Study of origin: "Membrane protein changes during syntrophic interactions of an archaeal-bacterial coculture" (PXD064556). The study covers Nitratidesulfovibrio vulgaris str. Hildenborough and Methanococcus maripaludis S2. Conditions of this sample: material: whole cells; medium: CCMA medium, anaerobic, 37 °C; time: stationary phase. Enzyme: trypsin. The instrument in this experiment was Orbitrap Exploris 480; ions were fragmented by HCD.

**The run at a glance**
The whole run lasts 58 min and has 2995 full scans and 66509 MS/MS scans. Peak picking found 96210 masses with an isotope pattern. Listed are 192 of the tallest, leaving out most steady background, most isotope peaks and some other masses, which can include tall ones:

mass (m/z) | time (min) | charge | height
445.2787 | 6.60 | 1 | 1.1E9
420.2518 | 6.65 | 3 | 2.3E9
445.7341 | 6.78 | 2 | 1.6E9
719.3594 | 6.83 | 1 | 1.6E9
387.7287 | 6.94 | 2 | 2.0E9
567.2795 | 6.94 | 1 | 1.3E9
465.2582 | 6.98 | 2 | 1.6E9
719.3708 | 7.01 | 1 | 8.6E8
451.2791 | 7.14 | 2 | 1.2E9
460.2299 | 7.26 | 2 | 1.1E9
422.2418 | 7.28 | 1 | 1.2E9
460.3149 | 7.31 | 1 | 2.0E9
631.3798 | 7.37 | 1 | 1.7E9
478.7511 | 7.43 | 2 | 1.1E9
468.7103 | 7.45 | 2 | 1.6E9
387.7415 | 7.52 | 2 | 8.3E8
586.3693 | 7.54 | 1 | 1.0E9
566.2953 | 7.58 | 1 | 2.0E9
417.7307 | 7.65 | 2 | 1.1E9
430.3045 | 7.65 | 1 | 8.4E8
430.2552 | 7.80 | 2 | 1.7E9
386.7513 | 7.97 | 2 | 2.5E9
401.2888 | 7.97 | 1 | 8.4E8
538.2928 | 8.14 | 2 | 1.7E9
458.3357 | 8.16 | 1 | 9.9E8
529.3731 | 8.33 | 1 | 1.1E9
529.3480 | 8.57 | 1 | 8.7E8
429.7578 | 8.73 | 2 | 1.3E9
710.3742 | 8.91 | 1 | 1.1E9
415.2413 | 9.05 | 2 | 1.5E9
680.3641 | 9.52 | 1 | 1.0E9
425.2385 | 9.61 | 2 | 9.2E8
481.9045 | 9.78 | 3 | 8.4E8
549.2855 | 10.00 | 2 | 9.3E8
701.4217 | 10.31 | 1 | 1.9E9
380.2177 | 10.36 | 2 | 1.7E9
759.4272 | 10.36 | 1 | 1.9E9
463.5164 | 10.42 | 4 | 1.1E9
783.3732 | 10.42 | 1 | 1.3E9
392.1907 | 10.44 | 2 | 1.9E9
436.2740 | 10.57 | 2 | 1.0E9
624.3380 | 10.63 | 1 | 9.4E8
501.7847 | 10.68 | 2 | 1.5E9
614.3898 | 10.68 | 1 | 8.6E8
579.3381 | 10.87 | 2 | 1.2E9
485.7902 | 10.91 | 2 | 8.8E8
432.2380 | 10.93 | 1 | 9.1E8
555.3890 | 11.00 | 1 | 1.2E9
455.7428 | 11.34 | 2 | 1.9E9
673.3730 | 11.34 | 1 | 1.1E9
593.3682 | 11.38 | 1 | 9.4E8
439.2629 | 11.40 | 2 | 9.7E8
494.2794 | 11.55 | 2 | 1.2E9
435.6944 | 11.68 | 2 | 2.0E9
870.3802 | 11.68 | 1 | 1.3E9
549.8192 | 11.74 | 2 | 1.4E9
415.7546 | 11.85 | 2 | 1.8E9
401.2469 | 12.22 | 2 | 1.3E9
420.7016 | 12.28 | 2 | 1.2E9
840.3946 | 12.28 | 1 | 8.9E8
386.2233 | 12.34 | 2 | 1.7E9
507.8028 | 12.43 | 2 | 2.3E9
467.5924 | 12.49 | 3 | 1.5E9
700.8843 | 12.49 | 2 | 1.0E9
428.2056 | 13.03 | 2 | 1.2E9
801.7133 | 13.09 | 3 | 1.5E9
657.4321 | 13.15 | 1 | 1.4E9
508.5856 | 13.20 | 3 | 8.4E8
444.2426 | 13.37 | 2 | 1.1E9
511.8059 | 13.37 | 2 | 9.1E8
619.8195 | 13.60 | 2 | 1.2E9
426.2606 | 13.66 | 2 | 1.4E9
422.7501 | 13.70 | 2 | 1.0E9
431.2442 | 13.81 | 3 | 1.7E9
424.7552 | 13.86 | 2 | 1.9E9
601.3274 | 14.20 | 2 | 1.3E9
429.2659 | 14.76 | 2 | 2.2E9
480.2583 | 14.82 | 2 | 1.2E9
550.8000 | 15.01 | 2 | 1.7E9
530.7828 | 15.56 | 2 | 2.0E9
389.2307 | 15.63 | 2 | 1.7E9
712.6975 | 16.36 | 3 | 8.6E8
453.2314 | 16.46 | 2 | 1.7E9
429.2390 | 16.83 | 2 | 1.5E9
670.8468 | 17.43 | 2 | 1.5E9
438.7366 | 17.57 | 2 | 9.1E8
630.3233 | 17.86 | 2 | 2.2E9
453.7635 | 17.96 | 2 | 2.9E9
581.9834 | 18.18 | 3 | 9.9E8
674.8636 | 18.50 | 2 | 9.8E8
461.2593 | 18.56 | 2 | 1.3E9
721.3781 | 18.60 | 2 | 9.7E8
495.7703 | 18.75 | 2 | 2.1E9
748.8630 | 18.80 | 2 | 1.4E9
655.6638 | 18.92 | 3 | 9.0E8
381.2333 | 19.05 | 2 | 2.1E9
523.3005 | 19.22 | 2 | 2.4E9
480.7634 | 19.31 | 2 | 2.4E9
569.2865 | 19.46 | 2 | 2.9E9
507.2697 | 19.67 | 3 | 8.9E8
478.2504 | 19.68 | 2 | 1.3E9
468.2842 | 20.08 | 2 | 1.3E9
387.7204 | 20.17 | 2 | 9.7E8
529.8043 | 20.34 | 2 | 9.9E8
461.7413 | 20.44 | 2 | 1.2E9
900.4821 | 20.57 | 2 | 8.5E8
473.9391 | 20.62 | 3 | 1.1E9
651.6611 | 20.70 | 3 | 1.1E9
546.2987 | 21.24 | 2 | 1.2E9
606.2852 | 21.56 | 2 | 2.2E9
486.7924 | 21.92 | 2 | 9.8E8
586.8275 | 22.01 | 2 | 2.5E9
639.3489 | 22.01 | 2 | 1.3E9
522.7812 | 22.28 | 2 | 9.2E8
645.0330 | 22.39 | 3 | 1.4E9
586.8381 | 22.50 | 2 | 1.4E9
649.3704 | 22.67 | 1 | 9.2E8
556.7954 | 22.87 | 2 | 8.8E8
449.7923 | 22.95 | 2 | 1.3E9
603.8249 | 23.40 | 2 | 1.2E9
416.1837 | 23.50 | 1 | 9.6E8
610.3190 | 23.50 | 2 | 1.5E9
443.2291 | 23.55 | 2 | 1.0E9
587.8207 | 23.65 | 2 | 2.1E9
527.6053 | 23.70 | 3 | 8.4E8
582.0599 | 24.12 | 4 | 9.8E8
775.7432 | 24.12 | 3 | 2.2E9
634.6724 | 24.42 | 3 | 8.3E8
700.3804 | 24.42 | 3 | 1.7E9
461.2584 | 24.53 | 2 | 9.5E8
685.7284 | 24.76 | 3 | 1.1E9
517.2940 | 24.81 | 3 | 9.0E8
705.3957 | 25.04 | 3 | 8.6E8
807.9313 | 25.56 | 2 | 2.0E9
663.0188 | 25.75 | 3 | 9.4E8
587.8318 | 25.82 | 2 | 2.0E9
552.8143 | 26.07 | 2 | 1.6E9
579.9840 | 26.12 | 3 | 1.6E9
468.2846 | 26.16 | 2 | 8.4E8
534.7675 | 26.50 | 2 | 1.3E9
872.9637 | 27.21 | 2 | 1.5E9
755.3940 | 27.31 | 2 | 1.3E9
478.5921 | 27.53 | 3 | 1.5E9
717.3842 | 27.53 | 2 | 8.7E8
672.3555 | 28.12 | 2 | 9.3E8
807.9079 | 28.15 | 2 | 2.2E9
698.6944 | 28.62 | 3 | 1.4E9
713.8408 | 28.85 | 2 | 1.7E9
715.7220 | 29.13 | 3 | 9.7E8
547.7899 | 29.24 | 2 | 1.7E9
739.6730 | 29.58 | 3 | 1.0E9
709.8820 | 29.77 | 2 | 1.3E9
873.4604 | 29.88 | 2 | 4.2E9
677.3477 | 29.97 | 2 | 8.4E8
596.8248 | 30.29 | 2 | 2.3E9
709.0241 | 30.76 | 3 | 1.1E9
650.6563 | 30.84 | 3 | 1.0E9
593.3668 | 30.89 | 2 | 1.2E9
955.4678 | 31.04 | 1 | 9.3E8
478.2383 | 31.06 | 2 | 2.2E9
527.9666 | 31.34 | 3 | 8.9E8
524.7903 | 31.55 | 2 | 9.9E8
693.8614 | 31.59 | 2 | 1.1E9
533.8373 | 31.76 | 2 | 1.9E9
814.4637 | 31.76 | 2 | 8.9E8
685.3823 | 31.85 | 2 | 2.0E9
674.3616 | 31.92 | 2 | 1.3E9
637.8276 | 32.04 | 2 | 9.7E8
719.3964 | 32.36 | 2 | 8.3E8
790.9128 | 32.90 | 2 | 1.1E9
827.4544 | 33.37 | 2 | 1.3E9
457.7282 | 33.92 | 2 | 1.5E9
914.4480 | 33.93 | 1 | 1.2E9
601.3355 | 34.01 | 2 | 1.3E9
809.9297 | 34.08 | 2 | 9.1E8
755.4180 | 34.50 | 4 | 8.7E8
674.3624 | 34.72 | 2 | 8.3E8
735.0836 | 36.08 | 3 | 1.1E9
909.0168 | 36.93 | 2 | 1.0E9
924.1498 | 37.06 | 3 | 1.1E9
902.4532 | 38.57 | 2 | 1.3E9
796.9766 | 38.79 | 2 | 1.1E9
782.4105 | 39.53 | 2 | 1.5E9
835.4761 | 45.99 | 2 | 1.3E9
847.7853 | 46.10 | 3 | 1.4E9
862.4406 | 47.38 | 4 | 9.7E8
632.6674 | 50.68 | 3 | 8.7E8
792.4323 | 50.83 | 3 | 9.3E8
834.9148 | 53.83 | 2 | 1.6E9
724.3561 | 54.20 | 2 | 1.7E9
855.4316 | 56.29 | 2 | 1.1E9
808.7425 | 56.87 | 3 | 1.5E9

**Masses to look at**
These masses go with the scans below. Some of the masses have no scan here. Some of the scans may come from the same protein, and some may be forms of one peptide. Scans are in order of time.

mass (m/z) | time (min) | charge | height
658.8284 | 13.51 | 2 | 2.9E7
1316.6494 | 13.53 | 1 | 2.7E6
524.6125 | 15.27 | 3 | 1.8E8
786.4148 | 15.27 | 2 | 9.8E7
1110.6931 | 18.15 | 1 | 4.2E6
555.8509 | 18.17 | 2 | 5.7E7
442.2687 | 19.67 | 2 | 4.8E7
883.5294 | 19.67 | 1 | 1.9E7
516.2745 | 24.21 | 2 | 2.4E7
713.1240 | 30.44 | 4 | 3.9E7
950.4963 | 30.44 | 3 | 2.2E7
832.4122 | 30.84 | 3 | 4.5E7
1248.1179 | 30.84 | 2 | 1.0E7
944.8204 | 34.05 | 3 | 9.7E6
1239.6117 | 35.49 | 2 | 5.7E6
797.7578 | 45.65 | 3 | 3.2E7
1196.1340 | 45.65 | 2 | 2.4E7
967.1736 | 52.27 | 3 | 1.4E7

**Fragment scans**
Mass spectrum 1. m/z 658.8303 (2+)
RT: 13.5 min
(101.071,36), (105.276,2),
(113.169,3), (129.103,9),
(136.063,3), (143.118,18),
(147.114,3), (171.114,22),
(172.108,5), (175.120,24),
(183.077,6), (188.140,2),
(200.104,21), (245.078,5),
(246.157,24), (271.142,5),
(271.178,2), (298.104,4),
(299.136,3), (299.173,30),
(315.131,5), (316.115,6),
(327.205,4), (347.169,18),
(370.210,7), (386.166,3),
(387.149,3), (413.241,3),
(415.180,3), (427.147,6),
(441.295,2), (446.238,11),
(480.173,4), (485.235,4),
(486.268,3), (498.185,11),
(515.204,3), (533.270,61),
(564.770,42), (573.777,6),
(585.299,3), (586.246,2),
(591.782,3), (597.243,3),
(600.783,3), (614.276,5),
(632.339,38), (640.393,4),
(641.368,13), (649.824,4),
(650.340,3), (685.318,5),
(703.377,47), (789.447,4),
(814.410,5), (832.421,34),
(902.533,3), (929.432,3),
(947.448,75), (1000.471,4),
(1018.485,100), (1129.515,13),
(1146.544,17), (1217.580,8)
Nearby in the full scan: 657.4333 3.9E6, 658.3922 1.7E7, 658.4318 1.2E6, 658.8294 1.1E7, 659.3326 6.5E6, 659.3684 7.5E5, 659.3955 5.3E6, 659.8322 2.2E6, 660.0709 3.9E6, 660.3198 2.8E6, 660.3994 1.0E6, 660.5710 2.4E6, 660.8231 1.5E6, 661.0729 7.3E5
Candidate peptides:
- VAQADEAVSVGDR: 0.99
Protein: Ribosomal protein S1, putative (DVU_1469, Q72C15, Nitratidesulfovibrio vulgaris)
Fragment assignments: 101.071 = immonium Q; 143.118 = a2; 171.114 = b2; 172.108 = internal-AQ-CO; 175.120 = y1; 200.104 = internal-AQ; 245.078 = internal-DE; 271.142 = internal-AQA; 271.178 = a3; 298.104 = internal-ADE-H2O; 299.173 = b3; 315.131 = internal-QAD; 316.115 = internal-ADE; 347.169 = y3; 370.210 = b4; 386.166 = internal-AQAD; 446.238 = y4; 485.235 = b5; 533.270 = y5; 564.770 = y11-H2O²⁺; 573.777 = y11²⁺; 600.783 = y12-NH3²⁺; 614.276 = b6; 632.339 = y6; 649.824 = prec-H2O²⁺; 685.318 = b7; 703.377 = y7; 814.410 = y8-H2O; 832.421 = y8; 929.432 = y9-H2O; 947.448 = y9; 1000.471 = y10-H2O; 1018.485 = y10; 1129.515 = y11-NH3; 1146.544 = y11; 1217.580 = y12

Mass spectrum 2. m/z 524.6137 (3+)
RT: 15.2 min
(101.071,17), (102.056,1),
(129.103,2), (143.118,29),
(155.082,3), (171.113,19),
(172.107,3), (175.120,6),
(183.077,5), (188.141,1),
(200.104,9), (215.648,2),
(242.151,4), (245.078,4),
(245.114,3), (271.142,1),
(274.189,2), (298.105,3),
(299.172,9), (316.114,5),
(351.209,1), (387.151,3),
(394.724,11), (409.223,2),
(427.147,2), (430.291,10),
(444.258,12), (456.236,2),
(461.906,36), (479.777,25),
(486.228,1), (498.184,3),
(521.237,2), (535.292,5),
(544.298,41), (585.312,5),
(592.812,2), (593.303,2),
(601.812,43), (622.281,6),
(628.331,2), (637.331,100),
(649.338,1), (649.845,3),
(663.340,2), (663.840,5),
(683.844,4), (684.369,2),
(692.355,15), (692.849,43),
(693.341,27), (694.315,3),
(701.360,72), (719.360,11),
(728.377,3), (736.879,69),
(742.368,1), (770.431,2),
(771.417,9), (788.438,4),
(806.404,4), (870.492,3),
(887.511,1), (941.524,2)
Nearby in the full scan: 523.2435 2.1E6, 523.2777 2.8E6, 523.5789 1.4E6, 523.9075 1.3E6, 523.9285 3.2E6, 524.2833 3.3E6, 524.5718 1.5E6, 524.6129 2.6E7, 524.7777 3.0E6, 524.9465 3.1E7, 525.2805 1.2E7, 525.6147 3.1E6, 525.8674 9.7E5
Compared with scan 1, this peptide measures about 255.17 Da heavier. Recurring here: that scan's b2, b3 and y1. Shifted by that mass, divided by the ion's charge: that scan's y5 to 788.438 (y7 here), y6 to 887.511 (y8 here), y11²⁺ to 701.360 (y13²⁺ here).
Candidate peptides:
- VAQADEAVSVGDRVR: 0.99
Protein: Ribosomal protein S1, putative (DVU_1469, Q72C15, Nitratidesulfovibrio vulgaris)
Fragment assignments: 101.071 = immonium Q; 102.056 = immonium E; 143.118 = a2; 171.113 = b2; 172.107 = internal-AQ-CO; 175.120 = y1; 200.104 = internal-AQ; 215.648 = y3²⁺; 245.078 = internal-DE; 271.142 = internal-AQA; 274.189 = y2; 298.105 = internal-ADE-H2O; 299.172 = b3; 316.114 = internal-ADE; 351.209 = y6²⁺; 387.151 = internal-ADEA; 394.724 = y7²⁺; 430.291 = y3; 444.258 = y8²⁺; 479.777 = y9²⁺; 535.292 = y10-H2O²⁺; 544.298 = y10²⁺; 585.312 = y5-NH3; 592.812 = y11-H2O²⁺; 593.303 = y11-NH3²⁺; 601.812 = y11²⁺; 628.331 = y12-H2O²⁺; 637.331 = y12²⁺; 692.355 = y13-H2O²⁺; 692.849 = y13-NH3²⁺; 701.360 = y13²⁺; 736.879 = y14²⁺; 770.431 = y7-H2O; 771.417 = y7-NH3; 788.438 = y7; 887.511 = y8; 941.524 = y9-NH3

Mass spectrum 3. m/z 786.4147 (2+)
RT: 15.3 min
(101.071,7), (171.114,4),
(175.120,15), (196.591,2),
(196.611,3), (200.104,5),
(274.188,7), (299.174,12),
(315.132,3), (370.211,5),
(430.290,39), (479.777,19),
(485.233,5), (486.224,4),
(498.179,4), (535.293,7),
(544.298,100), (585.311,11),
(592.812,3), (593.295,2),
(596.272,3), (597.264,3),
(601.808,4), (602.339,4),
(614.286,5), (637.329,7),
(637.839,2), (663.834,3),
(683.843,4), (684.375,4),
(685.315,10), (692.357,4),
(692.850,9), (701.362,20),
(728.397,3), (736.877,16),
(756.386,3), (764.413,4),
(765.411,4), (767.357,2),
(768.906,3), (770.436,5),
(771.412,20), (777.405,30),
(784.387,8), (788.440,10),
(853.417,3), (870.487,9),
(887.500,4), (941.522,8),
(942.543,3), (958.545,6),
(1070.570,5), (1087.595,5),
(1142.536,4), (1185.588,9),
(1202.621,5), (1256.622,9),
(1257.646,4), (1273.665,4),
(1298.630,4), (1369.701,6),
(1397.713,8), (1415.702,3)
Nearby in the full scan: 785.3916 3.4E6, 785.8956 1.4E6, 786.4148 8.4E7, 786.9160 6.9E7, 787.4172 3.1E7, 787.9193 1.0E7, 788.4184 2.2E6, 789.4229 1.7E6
The same neutral mass as scan 2, at another charge and at about the same time. Shared peaks include scan 2's y7, y8, y9²⁺, y10²⁺, y11²⁺, y12²⁺, y13²⁺ and y14²⁺.
Candidate peptides:
- VAQADEAVSVGDRVR: 0.99
Protein: Ribosomal protein S1, putative (DVU_1469, Q72C15, Nitratidesulfovibrio vulgaris)
Fragment assignments: 101.071 = immonium Q; 171.114 = b2; 175.120 = y1; 200.104 = internal-AQ; 274.188 = y2; 299.174 = b3; 315.132 = internal-QAD; 370.211 = b4; 430.290 = y3; 479.777 = y9²⁺; 485.233 = b5; 535.293 = y10-H2O²⁺; 544.298 = y10²⁺; 585.311 = y5-NH3; 592.812 = y11-H2O²⁺; 593.295 = y11-NH3²⁺; 596.272 = b6-H2O; 601.808 = y11²⁺; 602.339 = y5; 614.286 = b6; 637.329 = y12²⁺; 684.375 = y6-NH3; 685.315 = b7; 692.357 = y13-H2O²⁺; 692.850 = y13-NH3²⁺; 701.362 = y13²⁺; 736.877 = y14²⁺; 756.386 = a8; 767.357 = b8-NH3; 770.436 = y7-H2O; 771.412 = y7-NH3; 777.405 = prec-H2O²⁺; 784.387 = b8; 788.440 = y7; 853.417 = b9-H2O; 870.487 = y8-NH3; 887.500 = y8; 941.522 = y9-NH3; 958.545 = y9; 1070.570 = y10-NH3; 1087.595 = y10; 1142.536 = b12; 1185.588 = y11-NH3; 1202.621 = y11; 1256.622 = y12-NH3; 1273.665 = y12; 1298.630 = b13; 1397.713 = b14

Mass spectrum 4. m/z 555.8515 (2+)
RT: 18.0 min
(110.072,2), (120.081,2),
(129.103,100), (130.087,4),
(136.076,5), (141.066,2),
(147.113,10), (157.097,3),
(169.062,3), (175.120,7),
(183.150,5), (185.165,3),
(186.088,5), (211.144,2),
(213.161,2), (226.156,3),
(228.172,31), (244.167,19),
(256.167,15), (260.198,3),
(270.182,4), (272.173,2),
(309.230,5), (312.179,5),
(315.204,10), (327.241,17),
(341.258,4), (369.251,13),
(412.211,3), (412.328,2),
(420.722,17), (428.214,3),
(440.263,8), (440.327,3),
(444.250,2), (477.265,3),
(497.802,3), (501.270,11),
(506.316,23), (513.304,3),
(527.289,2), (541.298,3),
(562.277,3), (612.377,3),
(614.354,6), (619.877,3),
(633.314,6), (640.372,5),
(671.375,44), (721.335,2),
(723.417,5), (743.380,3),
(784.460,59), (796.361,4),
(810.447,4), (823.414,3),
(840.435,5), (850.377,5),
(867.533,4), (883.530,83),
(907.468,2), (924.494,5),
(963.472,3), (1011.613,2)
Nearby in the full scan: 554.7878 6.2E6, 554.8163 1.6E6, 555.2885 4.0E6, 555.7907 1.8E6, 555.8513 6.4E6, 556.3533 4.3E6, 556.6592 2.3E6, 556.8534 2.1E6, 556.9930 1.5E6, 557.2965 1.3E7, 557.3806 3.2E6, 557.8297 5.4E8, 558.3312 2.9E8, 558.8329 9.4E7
Candidate peptides:
- VKVLGIGEAPK: 0.99
Protein: Ribosomal protein S1, putative (DVU_1469, Q72C15, Nitratidesulfovibrio vulgaris)
Fragment assignments: 129.103 = y1-H2O; 130.087 = y1-NH3; 147.113 = y1; 185.165 = internal-VL-CO; 211.144 = b2-NH3; 213.161 = internal-VL; 226.156 = y2-H2O; 228.172 = b2; 244.167 = y2; 270.182 = internal-VLG; 309.230 = b3-H2O; 315.204 = y3; 327.241 = b3; 341.258 = internal-KVL; 412.328 = a4; 440.327 = b4; 444.250 = y4; 497.802 = y10-NH3²⁺; 501.270 = y5; 506.316 = y10²⁺; 614.354 = y6; 671.375 = y7; 784.460 = y8; 867.533 = b9; 883.530 = y9

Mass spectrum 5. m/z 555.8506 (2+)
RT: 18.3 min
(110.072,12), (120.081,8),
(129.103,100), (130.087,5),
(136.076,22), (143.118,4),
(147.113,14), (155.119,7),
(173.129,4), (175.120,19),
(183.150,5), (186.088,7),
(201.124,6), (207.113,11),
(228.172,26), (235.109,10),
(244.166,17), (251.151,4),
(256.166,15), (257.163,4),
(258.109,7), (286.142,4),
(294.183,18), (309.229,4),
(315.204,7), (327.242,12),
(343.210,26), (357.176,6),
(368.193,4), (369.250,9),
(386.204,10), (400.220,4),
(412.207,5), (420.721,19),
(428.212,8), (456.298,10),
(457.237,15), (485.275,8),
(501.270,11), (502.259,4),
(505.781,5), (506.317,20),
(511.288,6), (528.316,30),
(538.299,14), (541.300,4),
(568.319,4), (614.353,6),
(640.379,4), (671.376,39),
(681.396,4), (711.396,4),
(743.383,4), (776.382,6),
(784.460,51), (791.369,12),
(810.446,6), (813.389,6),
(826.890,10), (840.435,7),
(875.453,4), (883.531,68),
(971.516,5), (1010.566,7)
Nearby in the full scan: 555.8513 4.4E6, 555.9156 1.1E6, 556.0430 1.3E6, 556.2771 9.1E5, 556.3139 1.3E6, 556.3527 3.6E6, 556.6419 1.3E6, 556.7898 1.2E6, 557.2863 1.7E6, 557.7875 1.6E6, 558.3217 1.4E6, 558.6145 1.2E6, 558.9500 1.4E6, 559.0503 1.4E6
Same precursor as scan 4 and at about the same time. Recurring here: that scan's y2, y3, y5, y6, y7, y8, y9 and y10²⁺.
Candidate peptides:
- VKVLGIGEAPK: 0.99
Protein: Ribosomal protein S1, putative (DVU_1469, Q72C15, Nitratidesulfovibrio vulgaris)
Fragment assignments: 129.103 = y1-H2O; 130.087 = y1-NH3; 147.113 = y1; 228.172 = b2; 244.166 = y2; 258.109 = internal-GEA; 309.229 = b3-H2O; 315.204 = y3; 327.242 = b3; 357.176 = internal-GIGE; 501.270 = y5; 506.317 = y10²⁺; 614.353 = y6; 671.376 = y7; 784.460 = y8; 883.531 = y9

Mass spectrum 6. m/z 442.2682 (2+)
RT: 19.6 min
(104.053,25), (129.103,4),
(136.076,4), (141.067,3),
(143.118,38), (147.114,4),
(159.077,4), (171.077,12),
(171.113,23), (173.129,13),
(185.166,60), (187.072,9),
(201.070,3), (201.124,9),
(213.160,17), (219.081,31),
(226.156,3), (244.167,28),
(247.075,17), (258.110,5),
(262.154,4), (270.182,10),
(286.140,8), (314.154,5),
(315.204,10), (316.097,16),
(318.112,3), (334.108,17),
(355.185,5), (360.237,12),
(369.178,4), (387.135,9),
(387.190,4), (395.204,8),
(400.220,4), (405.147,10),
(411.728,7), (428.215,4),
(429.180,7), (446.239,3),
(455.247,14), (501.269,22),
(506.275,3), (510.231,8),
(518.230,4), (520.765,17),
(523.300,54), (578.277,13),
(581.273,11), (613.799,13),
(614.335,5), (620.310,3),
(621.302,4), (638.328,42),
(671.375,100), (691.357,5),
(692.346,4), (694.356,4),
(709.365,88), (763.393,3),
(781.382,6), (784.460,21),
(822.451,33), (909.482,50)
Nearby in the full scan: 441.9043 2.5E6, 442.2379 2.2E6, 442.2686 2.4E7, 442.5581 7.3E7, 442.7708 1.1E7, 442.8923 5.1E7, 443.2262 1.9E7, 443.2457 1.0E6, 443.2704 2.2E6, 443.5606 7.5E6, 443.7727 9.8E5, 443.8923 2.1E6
Compared with scan 5, this peptide measures about 227.16 Da lighter. The peaks in common include scan 5's y1, y2, y3, y5, y7 and y8.
Candidate peptides:
- VLGIGEAPK: 0.99
Protein: Ribosomal protein S1, putative (DVU_1469, Q72C15, Nitratidesulfovibrio vulgaris)
Fragment assignments: 129.103 = y1-H2O; 147.114 = y1; 185.166 = a2; 213.160 = b2; 226.156 = y2-H2O; 244.167 = y2; 258.110 = internal-GEA; 270.182 = b3; 315.204 = y3; 501.269 = y5; 671.375 = y7; 784.460 = y8
Likely co-fragmented peptide: VADMSLADYGRK, 3+, precursor 442.56. Ions: 171.113 = b2; 286.140 = b3; 360.237 = y3; 523.300 = y4; 638.328 = y5; 709.365 = y6; 822.451 = y7; 909.482 = y8

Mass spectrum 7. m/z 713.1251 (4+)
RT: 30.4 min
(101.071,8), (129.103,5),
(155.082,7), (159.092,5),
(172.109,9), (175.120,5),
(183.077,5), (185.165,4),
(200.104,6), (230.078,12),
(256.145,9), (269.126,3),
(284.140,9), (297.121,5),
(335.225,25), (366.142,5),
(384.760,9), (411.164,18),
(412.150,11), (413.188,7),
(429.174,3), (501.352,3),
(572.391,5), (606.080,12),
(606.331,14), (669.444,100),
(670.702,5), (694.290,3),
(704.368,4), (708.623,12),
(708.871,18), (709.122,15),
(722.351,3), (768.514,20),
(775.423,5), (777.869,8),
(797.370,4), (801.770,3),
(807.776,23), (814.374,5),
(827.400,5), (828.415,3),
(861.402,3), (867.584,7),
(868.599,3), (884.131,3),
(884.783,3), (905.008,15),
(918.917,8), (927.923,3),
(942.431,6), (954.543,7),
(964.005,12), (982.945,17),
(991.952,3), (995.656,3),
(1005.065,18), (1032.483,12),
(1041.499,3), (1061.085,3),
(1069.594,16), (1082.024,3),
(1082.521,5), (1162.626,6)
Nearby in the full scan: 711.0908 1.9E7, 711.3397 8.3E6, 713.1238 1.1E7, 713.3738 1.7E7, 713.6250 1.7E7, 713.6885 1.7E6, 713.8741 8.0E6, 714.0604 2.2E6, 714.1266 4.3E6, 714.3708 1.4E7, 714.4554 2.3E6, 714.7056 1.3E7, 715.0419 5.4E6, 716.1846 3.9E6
Candidate peptides:
- QAGGDPWETVGDRLEQDQVVPAKVVR: 0.99
Protein: Ribosomal protein S1, putative (DVU_1469, Q72C15, Nitratidesulfovibrio vulgaris)
Fragment assignments: 101.071 = a1; 159.092 = immonium W; 172.109 = a2; 175.120 = y1; 183.077 = b2-NH3; 200.104 = b2; 230.078 = internal-GGD; 256.145 = internal-PW-CO; 284.140 = internal-PW; 297.121 = b4-NH3; 335.225 = y6²⁺; 384.760 = y7²⁺; 411.164 = b5-H2O; 412.150 = b5-NH3; 413.188 = internal-PWE; 429.174 = b5; 501.352 = y4; 572.391 = y5; 669.444 = y6; 708.623 = prec-H2O⁴⁺; 708.871 = prec-NH3⁴⁺; 709.122 = prec-NH3⁴⁺ M+1; 768.514 = y7; 775.423 = y20³⁺; 797.370 = b15-H2O²⁺; 807.776 = y21³⁺; 861.402 = b16-H2O²⁺; 867.584 = y8; 884.131 = y24³⁺; 905.008 = y16²⁺; 918.917 = b17-H2O²⁺; 927.923 = b17²⁺; 954.543 = y17²⁺; 982.945 = b18-H2O²⁺; 991.952 = b18²⁺; 1005.065 = y18²⁺; 1032.483 = b19-H2O²⁺; 1061.085 = y19-NH3²⁺; 1069.594 = y19²⁺; 1082.024 = b20-H2O²⁺; 1082.521 = b20-H2O²⁺ M+1; 1162.626 = y20²⁺

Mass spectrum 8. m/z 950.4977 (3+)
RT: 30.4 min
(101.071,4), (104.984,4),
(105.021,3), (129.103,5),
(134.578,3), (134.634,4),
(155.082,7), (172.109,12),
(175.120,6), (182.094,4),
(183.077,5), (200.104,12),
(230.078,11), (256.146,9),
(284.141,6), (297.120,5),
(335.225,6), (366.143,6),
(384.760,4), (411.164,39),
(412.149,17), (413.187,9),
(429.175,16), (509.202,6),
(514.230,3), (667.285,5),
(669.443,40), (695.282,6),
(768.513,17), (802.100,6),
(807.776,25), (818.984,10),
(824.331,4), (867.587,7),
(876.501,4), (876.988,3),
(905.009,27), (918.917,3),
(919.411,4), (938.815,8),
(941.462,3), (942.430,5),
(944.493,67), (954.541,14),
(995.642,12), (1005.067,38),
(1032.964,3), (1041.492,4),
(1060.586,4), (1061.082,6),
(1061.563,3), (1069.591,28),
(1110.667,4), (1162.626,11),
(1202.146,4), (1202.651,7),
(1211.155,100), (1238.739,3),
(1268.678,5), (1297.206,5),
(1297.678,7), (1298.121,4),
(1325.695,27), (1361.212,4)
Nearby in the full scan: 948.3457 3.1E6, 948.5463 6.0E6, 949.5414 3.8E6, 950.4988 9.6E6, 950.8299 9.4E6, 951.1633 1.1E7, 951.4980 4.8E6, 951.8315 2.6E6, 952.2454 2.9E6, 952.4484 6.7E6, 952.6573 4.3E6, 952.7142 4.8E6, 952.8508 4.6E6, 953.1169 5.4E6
The same neutral mass as scan 7, in a different charge state and at about the same time. Shared peaks include scan 7's y7, y7²⁺, y8, y16²⁺, y17²⁺, y18²⁺, y19²⁺ and y20²⁺.
Candidate peptides:
- QAGGDPWETVGDRLEQDQVVPAKVVR: 0.99
Protein: Ribosomal protein S1, putative (DVU_1469, Q72C15, Nitratidesulfovibrio vulgaris)
Fragment assignments: 101.071 = a1; 172.109 = a2; 175.120 = y1; 182.094 = b2-H2O; 183.077 = b2-NH3; 200.104 = b2; 230.078 = internal-GGD; 256.146 = internal-PW-CO; 284.141 = internal-PW; 297.120 = b4-NH3; 335.225 = y6²⁺; 384.760 = y7²⁺; 411.164 = b5-H2O; 412.149 = b5-NH3; 413.187 = internal-PWE; 429.175 = b5; 509.202 = b6-NH3; 514.230 = internal-PWET; 669.443 = y6; 695.282 = b7-NH3; 768.513 = y7; 818.984 = y14²⁺; 824.331 = b8-NH3; 867.587 = y8; 876.501 = y15²⁺; 905.009 = y16²⁺; 918.917 = b17-H2O²⁺; 919.411 = b17-NH3²⁺; 944.493 = prec-H2O³⁺; 954.541 = y17²⁺; 995.642 = y9; 1005.067 = y18²⁺; 1032.964 = b19-NH3²⁺; 1041.492 = b19²⁺; 1060.586 = y19-H2O²⁺; 1061.082 = y19-NH3²⁺; 1069.591 = y19²⁺; 1110.667 = y10; 1162.626 = y20²⁺; 1202.146 = y21-H2O²⁺; 1202.651 = y21-NH3²⁺; 1211.155 = y21²⁺; 1238.739 = y11; 1268.678 = y22²⁺; 1325.695 = y24²⁺; 1361.212 = y25²⁺

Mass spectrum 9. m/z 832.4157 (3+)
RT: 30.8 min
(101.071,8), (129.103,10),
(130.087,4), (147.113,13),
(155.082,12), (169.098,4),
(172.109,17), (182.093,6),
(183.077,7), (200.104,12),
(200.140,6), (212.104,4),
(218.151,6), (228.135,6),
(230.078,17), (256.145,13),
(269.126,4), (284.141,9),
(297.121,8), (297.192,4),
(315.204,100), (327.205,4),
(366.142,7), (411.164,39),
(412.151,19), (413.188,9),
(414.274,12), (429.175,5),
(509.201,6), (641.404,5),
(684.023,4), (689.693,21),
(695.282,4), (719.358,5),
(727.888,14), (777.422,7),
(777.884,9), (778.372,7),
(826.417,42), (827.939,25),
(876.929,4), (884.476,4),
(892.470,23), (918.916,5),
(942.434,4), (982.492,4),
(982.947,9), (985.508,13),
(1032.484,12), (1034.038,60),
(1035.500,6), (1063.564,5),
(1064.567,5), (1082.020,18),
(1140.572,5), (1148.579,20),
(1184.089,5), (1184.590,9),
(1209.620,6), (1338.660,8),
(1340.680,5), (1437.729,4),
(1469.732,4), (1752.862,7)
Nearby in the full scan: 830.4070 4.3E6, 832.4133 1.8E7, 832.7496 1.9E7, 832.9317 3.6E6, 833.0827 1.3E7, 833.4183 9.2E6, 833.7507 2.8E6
Against scan 8, this peptide measures about 354.25 Da lighter. Recurring here: scan 8's b2 and b5. Moved by the same mass, divided by the ion's charge: that scan's y6 to 315.204 (y3 here), y7 to 414.274 (y4 here), y9 to 641.404 (y6 here), y16²⁺ to 727.888 (y13²⁺ here), y17²⁺ to 777.422 (y14²⁺ here).
Candidate peptides:
- QAGGDPWETVGDRLEQDQVVPAK: 0.99
Protein: Ribosomal protein S1, putative (DVU_1469, Q72C15, Nitratidesulfovibrio vulgaris)
Fragment assignments: 101.071 = a1; 129.103 = y1-H2O; 130.087 = y1-NH3; 147.113 = y1; 169.098 = internal-PA; 172.109 = a2; 182.093 = b2-H2O; 183.077 = b2-NH3; 200.104 = b2; 200.140 = y2-H2O; 218.151 = y2; 230.078 = internal-GGD; 256.145 = internal-PW-CO; 284.141 = internal-PW; 297.121 = b4-NH3; 297.192 = y3-H2O; 315.204 = y3; 411.164 = b5-H2O; 412.151 = b5-NH3; 414.274 = y4; 429.175 = b5; 509.201 = b6-NH3; 641.404 = y6; 695.282 = b7-NH3; 727.888 = y13²⁺; 777.422 = y14²⁺; 826.417 = prec-H2O³⁺; 827.939 = y15²⁺; 892.470 = y16²⁺; 918.916 = b17-H2O²⁺; 982.947 = b18-H2O²⁺; 985.508 = y17²⁺; 1032.484 = b19-H2O²⁺; 1034.038 = y18²⁺; 1082.020 = b20-H2O²⁺; 1148.579 = y21²⁺; 1184.089 = y22²⁺; 1184.590 = y22²⁺ M+1; 1437.729 = y13-NH3
Likely co-fragmented peptide: NLVEGGLTTEEYLAR, 2+, precursor 832.93. Ions: 228.135 = b2; 327.205 = b3; 982.492 = y8; 1209.620 = y11; 1338.660 = y12

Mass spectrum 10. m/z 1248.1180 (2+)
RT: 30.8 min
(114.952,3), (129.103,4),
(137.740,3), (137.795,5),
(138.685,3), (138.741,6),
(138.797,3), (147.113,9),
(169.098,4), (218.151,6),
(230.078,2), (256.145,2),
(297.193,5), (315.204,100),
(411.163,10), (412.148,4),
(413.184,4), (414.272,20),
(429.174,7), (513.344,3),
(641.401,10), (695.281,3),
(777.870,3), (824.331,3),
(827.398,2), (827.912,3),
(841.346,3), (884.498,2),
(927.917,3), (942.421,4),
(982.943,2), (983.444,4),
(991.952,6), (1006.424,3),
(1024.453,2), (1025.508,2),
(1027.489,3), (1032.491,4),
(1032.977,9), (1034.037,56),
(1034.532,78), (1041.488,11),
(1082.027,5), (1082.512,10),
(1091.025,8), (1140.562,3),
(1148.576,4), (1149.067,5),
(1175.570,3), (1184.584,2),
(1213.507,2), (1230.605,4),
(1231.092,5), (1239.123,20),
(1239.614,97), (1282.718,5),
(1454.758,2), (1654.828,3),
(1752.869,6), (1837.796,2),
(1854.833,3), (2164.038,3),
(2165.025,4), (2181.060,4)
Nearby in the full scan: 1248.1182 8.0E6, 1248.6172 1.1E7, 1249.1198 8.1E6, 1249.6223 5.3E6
Same neutral mass as scan 9, in a different charge state and at about the same time. Shared peaks include that scan's b5, y1, y2, y3, y4, y6, y18²⁺ and y21²⁺.
Candidate peptides:
- QAGGDPWETVGDRLEQDQVVPAK: 0.99
Protein: Ribosomal protein S1, putative (DVU_1469, Q72C15, Nitratidesulfovibrio vulgaris)
Fragment assignments: 129.103 = y1-H2O; 147.113 = y1; 169.098 = internal-PA; 218.151 = y2; 230.078 = internal-GGD; 297.193 = y3-H2O; 315.204 = y3; 411.163 = b5-H2O; 412.148 = b5-NH3; 413.184 = internal-PWE; 414.272 = y4; 429.174 = b5; 513.344 = y5; 641.401 = y6; 695.281 = b7-NH3; 824.331 = b8-NH3; 841.346 = b8; 884.498 = y8; 927.917 = b17²⁺; 982.943 = b18-H2O²⁺; 983.444 = b18-NH3²⁺; 991.952 = b18²⁺; 1024.453 = b10-NH3; 1025.508 = y18-NH3²⁺; 1032.491 = b19-H2O²⁺; 1032.977 = b19-NH3²⁺; 1034.037 = y18²⁺; 1034.532 = y18²⁺ M+1; 1041.488 = b19²⁺; 1082.027 = b20-H2O²⁺; 1082.512 = b20-NH3²⁺; 1091.025 = b20²⁺; 1148.576 = y21²⁺; 1175.570 = y22-NH3²⁺; 1213.507 = b12; 1239.123 = prec-H2O²⁺; 1239.614 = prec-NH3²⁺; 1282.718 = y11; 1454.758 = y13; 1837.796 = b17-NH3; 1854.833 = b17; 2164.038 = y19-H2O; 2165.025 = y19-NH3; 2181.060 = b20

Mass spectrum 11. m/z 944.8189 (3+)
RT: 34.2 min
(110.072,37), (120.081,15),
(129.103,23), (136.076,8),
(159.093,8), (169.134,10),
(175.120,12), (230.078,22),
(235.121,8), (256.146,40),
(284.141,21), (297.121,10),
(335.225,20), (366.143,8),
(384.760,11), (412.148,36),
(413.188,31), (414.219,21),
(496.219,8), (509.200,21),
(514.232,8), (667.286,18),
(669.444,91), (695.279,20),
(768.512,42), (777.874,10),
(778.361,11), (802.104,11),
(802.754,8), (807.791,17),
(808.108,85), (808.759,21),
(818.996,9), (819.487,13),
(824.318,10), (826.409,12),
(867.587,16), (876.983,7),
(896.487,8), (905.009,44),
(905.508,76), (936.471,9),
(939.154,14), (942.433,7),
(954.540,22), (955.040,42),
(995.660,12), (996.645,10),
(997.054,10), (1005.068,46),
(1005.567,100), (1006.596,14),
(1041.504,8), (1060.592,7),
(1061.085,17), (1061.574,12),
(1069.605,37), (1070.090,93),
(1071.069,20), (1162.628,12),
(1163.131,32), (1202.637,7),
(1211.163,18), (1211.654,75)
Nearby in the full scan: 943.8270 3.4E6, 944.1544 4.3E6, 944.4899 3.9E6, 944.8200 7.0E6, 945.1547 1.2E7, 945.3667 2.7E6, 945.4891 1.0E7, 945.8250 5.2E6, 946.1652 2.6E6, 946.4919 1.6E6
Relative to scan 8, this peptide measures about 17.04 Da lighter. The peaks in common include that scan's y7, y7²⁺, y8, y16²⁺, y17²⁺, y18²⁺, y20²⁺ and y21²⁺. Moved by the same mass: that scan's b5 to 412.148.
Candidate peptides:
- (pyro)-QAGGDPWETVGDRLEQDQVVPAKVVR: 0.90
Protein: Ribosomal protein S1, putative (DVU_1469, Q72C15, Nitratidesulfovibrio vulgaris)
Fragment assignments: 159.093 = immonium W; 175.120 = y1; 230.078 = internal-GGD; 297.121 = b4; 335.225 = y6²⁺; 384.760 = y7²⁺; 412.148 = b5; 509.200 = b6; 514.232 = internal-PWET; 667.286 = a7; 669.444 = y6; 695.279 = b7; 768.512 = y7; 824.318 = b8; 867.587 = y8; 896.487 = y16-NH3²⁺; 905.009 = y16²⁺; 905.508 = y16²⁺ M+1; 954.540 = y17²⁺; 955.040 = y17²⁺ M+1; 1005.068 = y18²⁺; 1005.567 = y18²⁺ M+1; 1060.592 = y19-H2O²⁺; 1061.085 = y19-H2O²⁺ M+1; 1162.628 = y20²⁺; 1163.131 = y20²⁺ M+1; 1202.637 = y21-NH3²⁺; 1211.163 = y21²⁺

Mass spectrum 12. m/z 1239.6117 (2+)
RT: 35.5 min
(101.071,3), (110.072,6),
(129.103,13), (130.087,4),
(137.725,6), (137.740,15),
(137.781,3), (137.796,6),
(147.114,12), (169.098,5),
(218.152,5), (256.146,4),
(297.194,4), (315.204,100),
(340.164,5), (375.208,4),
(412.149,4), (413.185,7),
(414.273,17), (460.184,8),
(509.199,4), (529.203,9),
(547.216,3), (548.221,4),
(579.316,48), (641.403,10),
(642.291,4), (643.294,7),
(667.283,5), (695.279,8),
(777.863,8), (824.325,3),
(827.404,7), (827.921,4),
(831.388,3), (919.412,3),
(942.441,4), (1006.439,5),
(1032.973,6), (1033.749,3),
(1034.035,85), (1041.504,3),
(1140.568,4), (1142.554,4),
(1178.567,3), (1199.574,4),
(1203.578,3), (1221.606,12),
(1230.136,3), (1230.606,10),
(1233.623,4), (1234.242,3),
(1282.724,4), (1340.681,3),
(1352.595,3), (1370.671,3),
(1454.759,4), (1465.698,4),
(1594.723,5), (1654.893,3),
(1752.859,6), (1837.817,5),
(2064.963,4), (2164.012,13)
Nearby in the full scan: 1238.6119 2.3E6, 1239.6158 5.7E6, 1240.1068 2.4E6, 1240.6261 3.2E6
Against scan 10, the neutral mass is about 17.01 Da lighter. Shared peaks include that scan's y1, y2, y3, y4, y6, y11, y13 and y18²⁺. Moved by the same mass, divided by the ion's charge: that scan's b8 to 824.325, b17 to 1837.817, b17²⁺ to 919.412, b19²⁺ to 1032.973, b20 to 2164.012.
Candidate peptides:
- (pyro)-QAGGDPWETVGDRLEQDQVVPAK: 0.99
Protein: Ribosomal protein S1, putative (DVU_1469, Q72C15, Nitratidesulfovibrio vulgaris)
Fragment assignments: 101.071 = immonium Q; 129.103 = y1-H2O; 130.087 = y1-NH3; 147.114 = y1; 169.098 = internal-PA; 218.152 = y2; 297.194 = y3-H2O; 315.204 = y3; 412.149 = b5; 413.185 = internal-PWE; 414.273 = y4; 509.199 = b6; 641.403 = y6; 667.283 = a7; 695.279 = b7; 824.325 = b8; 919.412 = b17²⁺; 1006.439 = b10-H2O; 1032.973 = b19²⁺; 1034.035 = y18²⁺; 1230.606 = prec-H2O²⁺; 1282.724 = y11; 1352.595 = b13; 1454.759 = y13; 1465.698 = b14; 1594.723 = b15; 1654.893 = y15; 1837.817 = b17; 2064.963 = b19; 2164.012 = b20

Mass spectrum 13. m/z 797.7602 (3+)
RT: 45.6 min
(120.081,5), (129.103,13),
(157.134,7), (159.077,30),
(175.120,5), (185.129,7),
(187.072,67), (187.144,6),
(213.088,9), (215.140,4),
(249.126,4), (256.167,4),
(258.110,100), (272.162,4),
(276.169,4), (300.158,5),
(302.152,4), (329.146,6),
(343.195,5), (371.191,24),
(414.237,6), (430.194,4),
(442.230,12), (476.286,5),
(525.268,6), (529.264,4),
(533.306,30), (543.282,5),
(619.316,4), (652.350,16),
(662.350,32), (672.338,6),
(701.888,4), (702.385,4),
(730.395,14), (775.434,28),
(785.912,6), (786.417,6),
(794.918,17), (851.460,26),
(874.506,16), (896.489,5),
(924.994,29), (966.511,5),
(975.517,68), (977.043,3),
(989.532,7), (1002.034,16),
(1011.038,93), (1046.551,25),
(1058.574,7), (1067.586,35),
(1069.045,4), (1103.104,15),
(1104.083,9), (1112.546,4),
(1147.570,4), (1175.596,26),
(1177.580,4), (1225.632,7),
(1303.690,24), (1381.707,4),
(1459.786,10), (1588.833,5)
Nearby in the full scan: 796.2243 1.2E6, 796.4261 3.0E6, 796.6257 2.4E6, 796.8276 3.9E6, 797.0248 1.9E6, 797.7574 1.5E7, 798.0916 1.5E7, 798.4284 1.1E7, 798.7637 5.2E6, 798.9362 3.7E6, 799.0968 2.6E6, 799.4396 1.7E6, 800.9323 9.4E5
Candidate peptides:
- DAALATFLEGVKEGDVLEGTVTR: 0.99
Protein: Ribosomal protein S1, putative (DVU_1469, Q72C15, Nitratidesulfovibrio vulgaris)
Fragment assignments: 120.081 = immonium F; 157.134 = internal-AL-CO; 159.077 = a2; 175.120 = y1; 185.129 = internal-AL; 187.072 = b2; 249.126 = internal-TF; 256.167 = internal-AAL; 258.110 = b3; 276.169 = y2; 300.158 = internal-LEG; 371.191 = b4; 414.237 = a5; 430.194 = internal-KEGD; 442.230 = b5; 476.286 = y4; 525.268 = b6-H2O; 533.306 = y5; 543.282 = b6; 652.350 = y12²⁺; 662.350 = y6; 672.338 = b7-H2O; 701.888 = y13²⁺; 702.385 = y13²⁺ M+1; 730.395 = y14²⁺; 775.434 = y7; 785.912 = y15-H2O²⁺; 786.417 = y15-H2O²⁺ M+1; 794.918 = y15²⁺; 851.460 = y16²⁺; 874.506 = y8; 924.994 = y17²⁺; 966.511 = y18-H2O²⁺; 975.517 = y18²⁺; 989.532 = y9; 1002.034 = y19-H2O²⁺; 1011.038 = y19²⁺; 1046.551 = y10; 1058.574 = y20-H2O²⁺; 1067.586 = y20²⁺; 1103.104 = y21²⁺; 1175.596 = y11; 1303.690 = y12; 1459.786 = y14; 1588.833 = y15

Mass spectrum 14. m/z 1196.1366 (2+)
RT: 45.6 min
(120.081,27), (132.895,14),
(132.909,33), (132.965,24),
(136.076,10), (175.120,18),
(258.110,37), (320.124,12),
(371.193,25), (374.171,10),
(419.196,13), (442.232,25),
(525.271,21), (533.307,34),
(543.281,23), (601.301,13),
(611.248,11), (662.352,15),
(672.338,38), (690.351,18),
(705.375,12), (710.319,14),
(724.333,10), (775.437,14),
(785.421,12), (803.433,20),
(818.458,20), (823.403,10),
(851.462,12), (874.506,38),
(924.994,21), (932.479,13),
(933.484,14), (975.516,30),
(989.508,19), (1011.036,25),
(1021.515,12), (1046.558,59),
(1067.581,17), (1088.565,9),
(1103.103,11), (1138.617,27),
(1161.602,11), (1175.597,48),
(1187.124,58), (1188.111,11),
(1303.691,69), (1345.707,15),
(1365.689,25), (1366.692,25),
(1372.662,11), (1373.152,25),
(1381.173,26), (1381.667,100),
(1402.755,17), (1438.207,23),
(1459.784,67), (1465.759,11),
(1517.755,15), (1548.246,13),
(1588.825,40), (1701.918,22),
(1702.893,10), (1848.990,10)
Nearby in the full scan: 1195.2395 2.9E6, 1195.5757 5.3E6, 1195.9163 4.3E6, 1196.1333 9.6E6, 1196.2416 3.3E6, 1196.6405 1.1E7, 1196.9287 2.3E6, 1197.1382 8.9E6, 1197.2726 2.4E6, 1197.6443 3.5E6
The same neutral mass as scan 13, in a different charge state and at about the same time. Shared peaks include scan 13's y14, y15, y16²⁺, y17²⁺, y18²⁺, y19²⁺, y20²⁺ and y21²⁺.
Candidate peptides:
- DAALATFLEGVKEGDVLEGTVTR: 0.99
Protein: Ribosomal protein S1, putative (DVU_1469, Q72C15, Nitratidesulfovibrio vulgaris)
Fragment assignments: 120.081 = immonium F; 175.120 = y1; 258.110 = b3; 371.193 = b4; 442.232 = b5; 525.271 = b6-H2O; 533.307 = y5; 543.281 = b6; 662.352 = y6; 672.338 = b7-H2O; 690.351 = b7; 775.437 = y7; 785.421 = b8-H2O; 803.433 = b8; 851.462 = y16²⁺; 874.506 = y8; 924.994 = y17²⁺; 932.479 = b9; 975.516 = y18²⁺; 989.508 = b10; 1011.036 = y19²⁺; 1046.558 = y10; 1067.581 = y20²⁺; 1088.565 = b11; 1103.103 = y21²⁺; 1138.617 = y22²⁺; 1175.597 = y11; 1187.124 = prec-H2O²⁺; 1303.691 = y12; 1345.707 = b13; 1402.755 = y13; 1459.784 = y14; 1517.755 = b15; 1588.825 = y15; 1701.918 = y16; 1848.990 = y17
Likely co-fragmented peptide: VGFDAGYLPFEMTDKNGNYVGFDIDIAKEMAR, 3+, precursor 1195.25. Ions: 419.196 = b4; 705.375 = y6; 710.319 = b7; 818.458 = y7; 823.403 = b8; 933.484 = y8; 1161.602 = y10; 1365.689 = y12

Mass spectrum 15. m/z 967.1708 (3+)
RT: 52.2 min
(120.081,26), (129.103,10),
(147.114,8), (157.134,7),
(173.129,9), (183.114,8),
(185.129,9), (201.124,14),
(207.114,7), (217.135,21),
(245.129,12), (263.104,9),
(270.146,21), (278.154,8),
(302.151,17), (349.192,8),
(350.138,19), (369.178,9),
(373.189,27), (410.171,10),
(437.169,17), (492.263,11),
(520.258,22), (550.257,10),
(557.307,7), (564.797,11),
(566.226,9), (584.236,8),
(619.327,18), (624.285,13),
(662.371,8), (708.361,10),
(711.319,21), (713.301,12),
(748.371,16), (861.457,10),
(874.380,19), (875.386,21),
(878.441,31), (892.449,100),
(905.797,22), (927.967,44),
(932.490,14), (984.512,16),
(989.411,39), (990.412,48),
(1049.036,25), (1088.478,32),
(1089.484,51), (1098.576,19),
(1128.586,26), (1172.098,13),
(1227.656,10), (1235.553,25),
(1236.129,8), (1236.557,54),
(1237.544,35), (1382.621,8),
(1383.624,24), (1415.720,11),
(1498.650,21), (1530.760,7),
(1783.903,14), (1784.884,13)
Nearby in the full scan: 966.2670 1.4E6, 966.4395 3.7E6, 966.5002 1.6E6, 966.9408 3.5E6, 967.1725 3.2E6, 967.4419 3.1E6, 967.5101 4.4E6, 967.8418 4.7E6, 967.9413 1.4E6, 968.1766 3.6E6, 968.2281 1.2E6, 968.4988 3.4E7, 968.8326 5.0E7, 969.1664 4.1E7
Candidate peptides:
- LAPFGAFVEIAPGVDGMVHISELTWSR: 0.99
Protein: Ribosomal protein S1, putative (DVU_1469, Q72C15, Nitratidesulfovibrio vulgaris)
Fragment assignments: 120.081 = immonium F; 157.134 = a2; 185.129 = b2; 245.129 = y2-NH3; 302.151 = internal-PFG; 369.178 = internal-PGVD; 373.189 = internal-APFG; 520.258 = internal-PFGAF; 557.307 = b6; 564.797 = y9²⁺; 619.327 = internal-PFGAFV; 662.371 = y5; 708.361 = y12²⁺; 878.441 = y7; 892.449 = y16²⁺; 905.797 = y25³⁺; 927.967 = y17²⁺; 932.490 = b9; 984.512 = y18²⁺; 1049.036 = y19²⁺; 1098.576 = y20²⁺; 1128.586 = y9; 1172.098 = y21²⁺; 1227.656 = y10; 1236.129 = y23²⁺; 1415.720 = y12; 1530.760 = y13; 1783.903 = y16
Likely co-fragmented peptide: ISSFDFFVDYSGSMAMK, 2+, precursor 966.44. Ions: 147.114 = y1; 201.124 = b2; 278.154 = y2; 349.192 = y3; 550.257 = b5; 624.285 = y6; 711.319 = y7; 874.380 = y8; 989.411 = y9; 1088.478 = y10; 1235.553 = y11; 1382.621 = y12

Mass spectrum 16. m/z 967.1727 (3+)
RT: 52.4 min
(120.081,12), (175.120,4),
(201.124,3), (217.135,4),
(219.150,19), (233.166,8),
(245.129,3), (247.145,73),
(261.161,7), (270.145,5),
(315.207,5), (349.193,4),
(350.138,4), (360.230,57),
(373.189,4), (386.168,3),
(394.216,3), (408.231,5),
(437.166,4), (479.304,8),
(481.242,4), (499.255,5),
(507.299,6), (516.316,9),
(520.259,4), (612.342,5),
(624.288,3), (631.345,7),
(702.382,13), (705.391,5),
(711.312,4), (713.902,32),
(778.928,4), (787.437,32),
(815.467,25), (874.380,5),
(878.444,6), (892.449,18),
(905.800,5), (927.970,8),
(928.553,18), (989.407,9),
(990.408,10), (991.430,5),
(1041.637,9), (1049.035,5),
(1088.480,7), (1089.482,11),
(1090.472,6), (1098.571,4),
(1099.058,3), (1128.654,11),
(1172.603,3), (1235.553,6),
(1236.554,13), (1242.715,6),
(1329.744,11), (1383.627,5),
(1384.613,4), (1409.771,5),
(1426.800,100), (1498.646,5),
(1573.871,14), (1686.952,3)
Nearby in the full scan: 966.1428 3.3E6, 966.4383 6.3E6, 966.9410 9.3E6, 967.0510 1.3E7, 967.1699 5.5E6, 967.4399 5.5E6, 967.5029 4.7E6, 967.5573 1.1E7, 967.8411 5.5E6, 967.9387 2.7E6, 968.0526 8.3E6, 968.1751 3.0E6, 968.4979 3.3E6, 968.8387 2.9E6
The same precursor as scan 15 and at about the same time. Recurring here: that scan's y7, y16²⁺, y17²⁺, y19²⁺, y20²⁺ and y25³⁺.
Candidate peptides:
- LAPFGAFVEIAPGVDGMVHISELTWSR: 0.60
- another sequence or form: 0.40
Protein: Ribosomal protein S1, putative (DVU_1469, Q72C15, Nitratidesulfovibrio vulgaris), if the peptide is right
Fragment assignments: 120.081 = immonium F; 175.120 = y1; 245.129 = y2-NH3; 878.444 = y7; 892.449 = y16²⁺; 905.800 = y25³⁺; 927.970 = y17²⁺; 1049.035 = y19²⁺; 1098.571 = y20²⁺
Likely co-fragmented peptide: VFIFPSNSLILADLVER, 2+, precursor 967.05. Ions: 247.145 = b2; 360.230 = b3; 507.299 = b4; 516.316 = y4; 631.345 = y5; 702.382 = y6; 815.467 = y7; 928.553 = y8; 1041.637 = y9; 1242.715 = y11; 1329.744 = y12; 1426.800 = y13; 1573.871 = y14; 1686.952 = y15

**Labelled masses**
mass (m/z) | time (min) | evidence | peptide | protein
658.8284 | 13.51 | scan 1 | VAQADEAVSVGDR | Ribosomal protein S1, putative (Q72C15)
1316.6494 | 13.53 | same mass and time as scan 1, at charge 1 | VAQADEAVSVGDR | Ribosomal protein S1, putative (Q72C15)
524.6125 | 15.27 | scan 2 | VAQADEAVSVGDRVR | Ribosomal protein S1, putative (Q72C15)
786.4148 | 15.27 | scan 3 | VAQADEAVSVGDRVR | Ribosomal protein S1, putative (Q72C15)
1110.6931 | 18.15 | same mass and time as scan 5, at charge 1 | VKVLGIGEAPK | Ribosomal protein S1, putative (Q72C15)
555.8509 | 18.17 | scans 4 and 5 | VKVLGIGEAPK | Ribosomal protein S1, putative (Q72C15)
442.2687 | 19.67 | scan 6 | VLGIGEAPK | Ribosomal protein S1, putative (Q72C15)
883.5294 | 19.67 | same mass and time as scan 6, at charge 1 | VLGIGEAPK | Ribosomal protein S1, putative (Q72C15)
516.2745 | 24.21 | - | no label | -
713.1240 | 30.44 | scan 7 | QAGGDPWETVGDRLEQDQVVPAKVVR | Ribosomal protein S1, putative (Q72C15)
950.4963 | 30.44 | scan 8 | QAGGDPWETVGDRLEQDQVVPAKVVR | Ribosomal protein S1, putative (Q72C15)
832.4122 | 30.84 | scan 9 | QAGGDPWETVGDRLEQDQVVPAK | Ribosomal protein S1, putative (Q72C15)
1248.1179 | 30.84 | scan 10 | QAGGDPWETVGDRLEQDQVVPAK | Ribosomal protein S1, putative (Q72C15)
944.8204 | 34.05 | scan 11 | (pyro)-QAGGDPWETVGDRLEQDQVVPAKVVR | Ribosomal protein S1, putative (Q72C15)
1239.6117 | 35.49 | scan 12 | (pyro)-QAGGDPWETVGDRLEQDQVVPAK | Ribosomal protein S1, putative (Q72C15)
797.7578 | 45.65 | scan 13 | DAALATFLEGVKEGDVLEGTVTR | Ribosomal protein S1, putative (Q72C15)
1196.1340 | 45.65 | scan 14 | DAALATFLEGVKEGDVLEGTVTR | Ribosomal protein S1, putative (Q72C15)
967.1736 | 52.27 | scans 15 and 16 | LAPFGAFVEIAPGVDGMVHISELTWSR | Ribosomal protein S1, putative (Q72C15)

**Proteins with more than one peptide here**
- Scans 1, 2, 3, 4, 5, 6, 7, 8, 9, 10, 11, 12, 13, 14 and 15: 8 peptides of Ribosomal protein S1, putative (DVU_1469, Q72C15, Nitratidesulfovibrio vulgaris). These scans cover residues 189-264 and 276-301 of its 487 residues. Scan 16 may belong here too.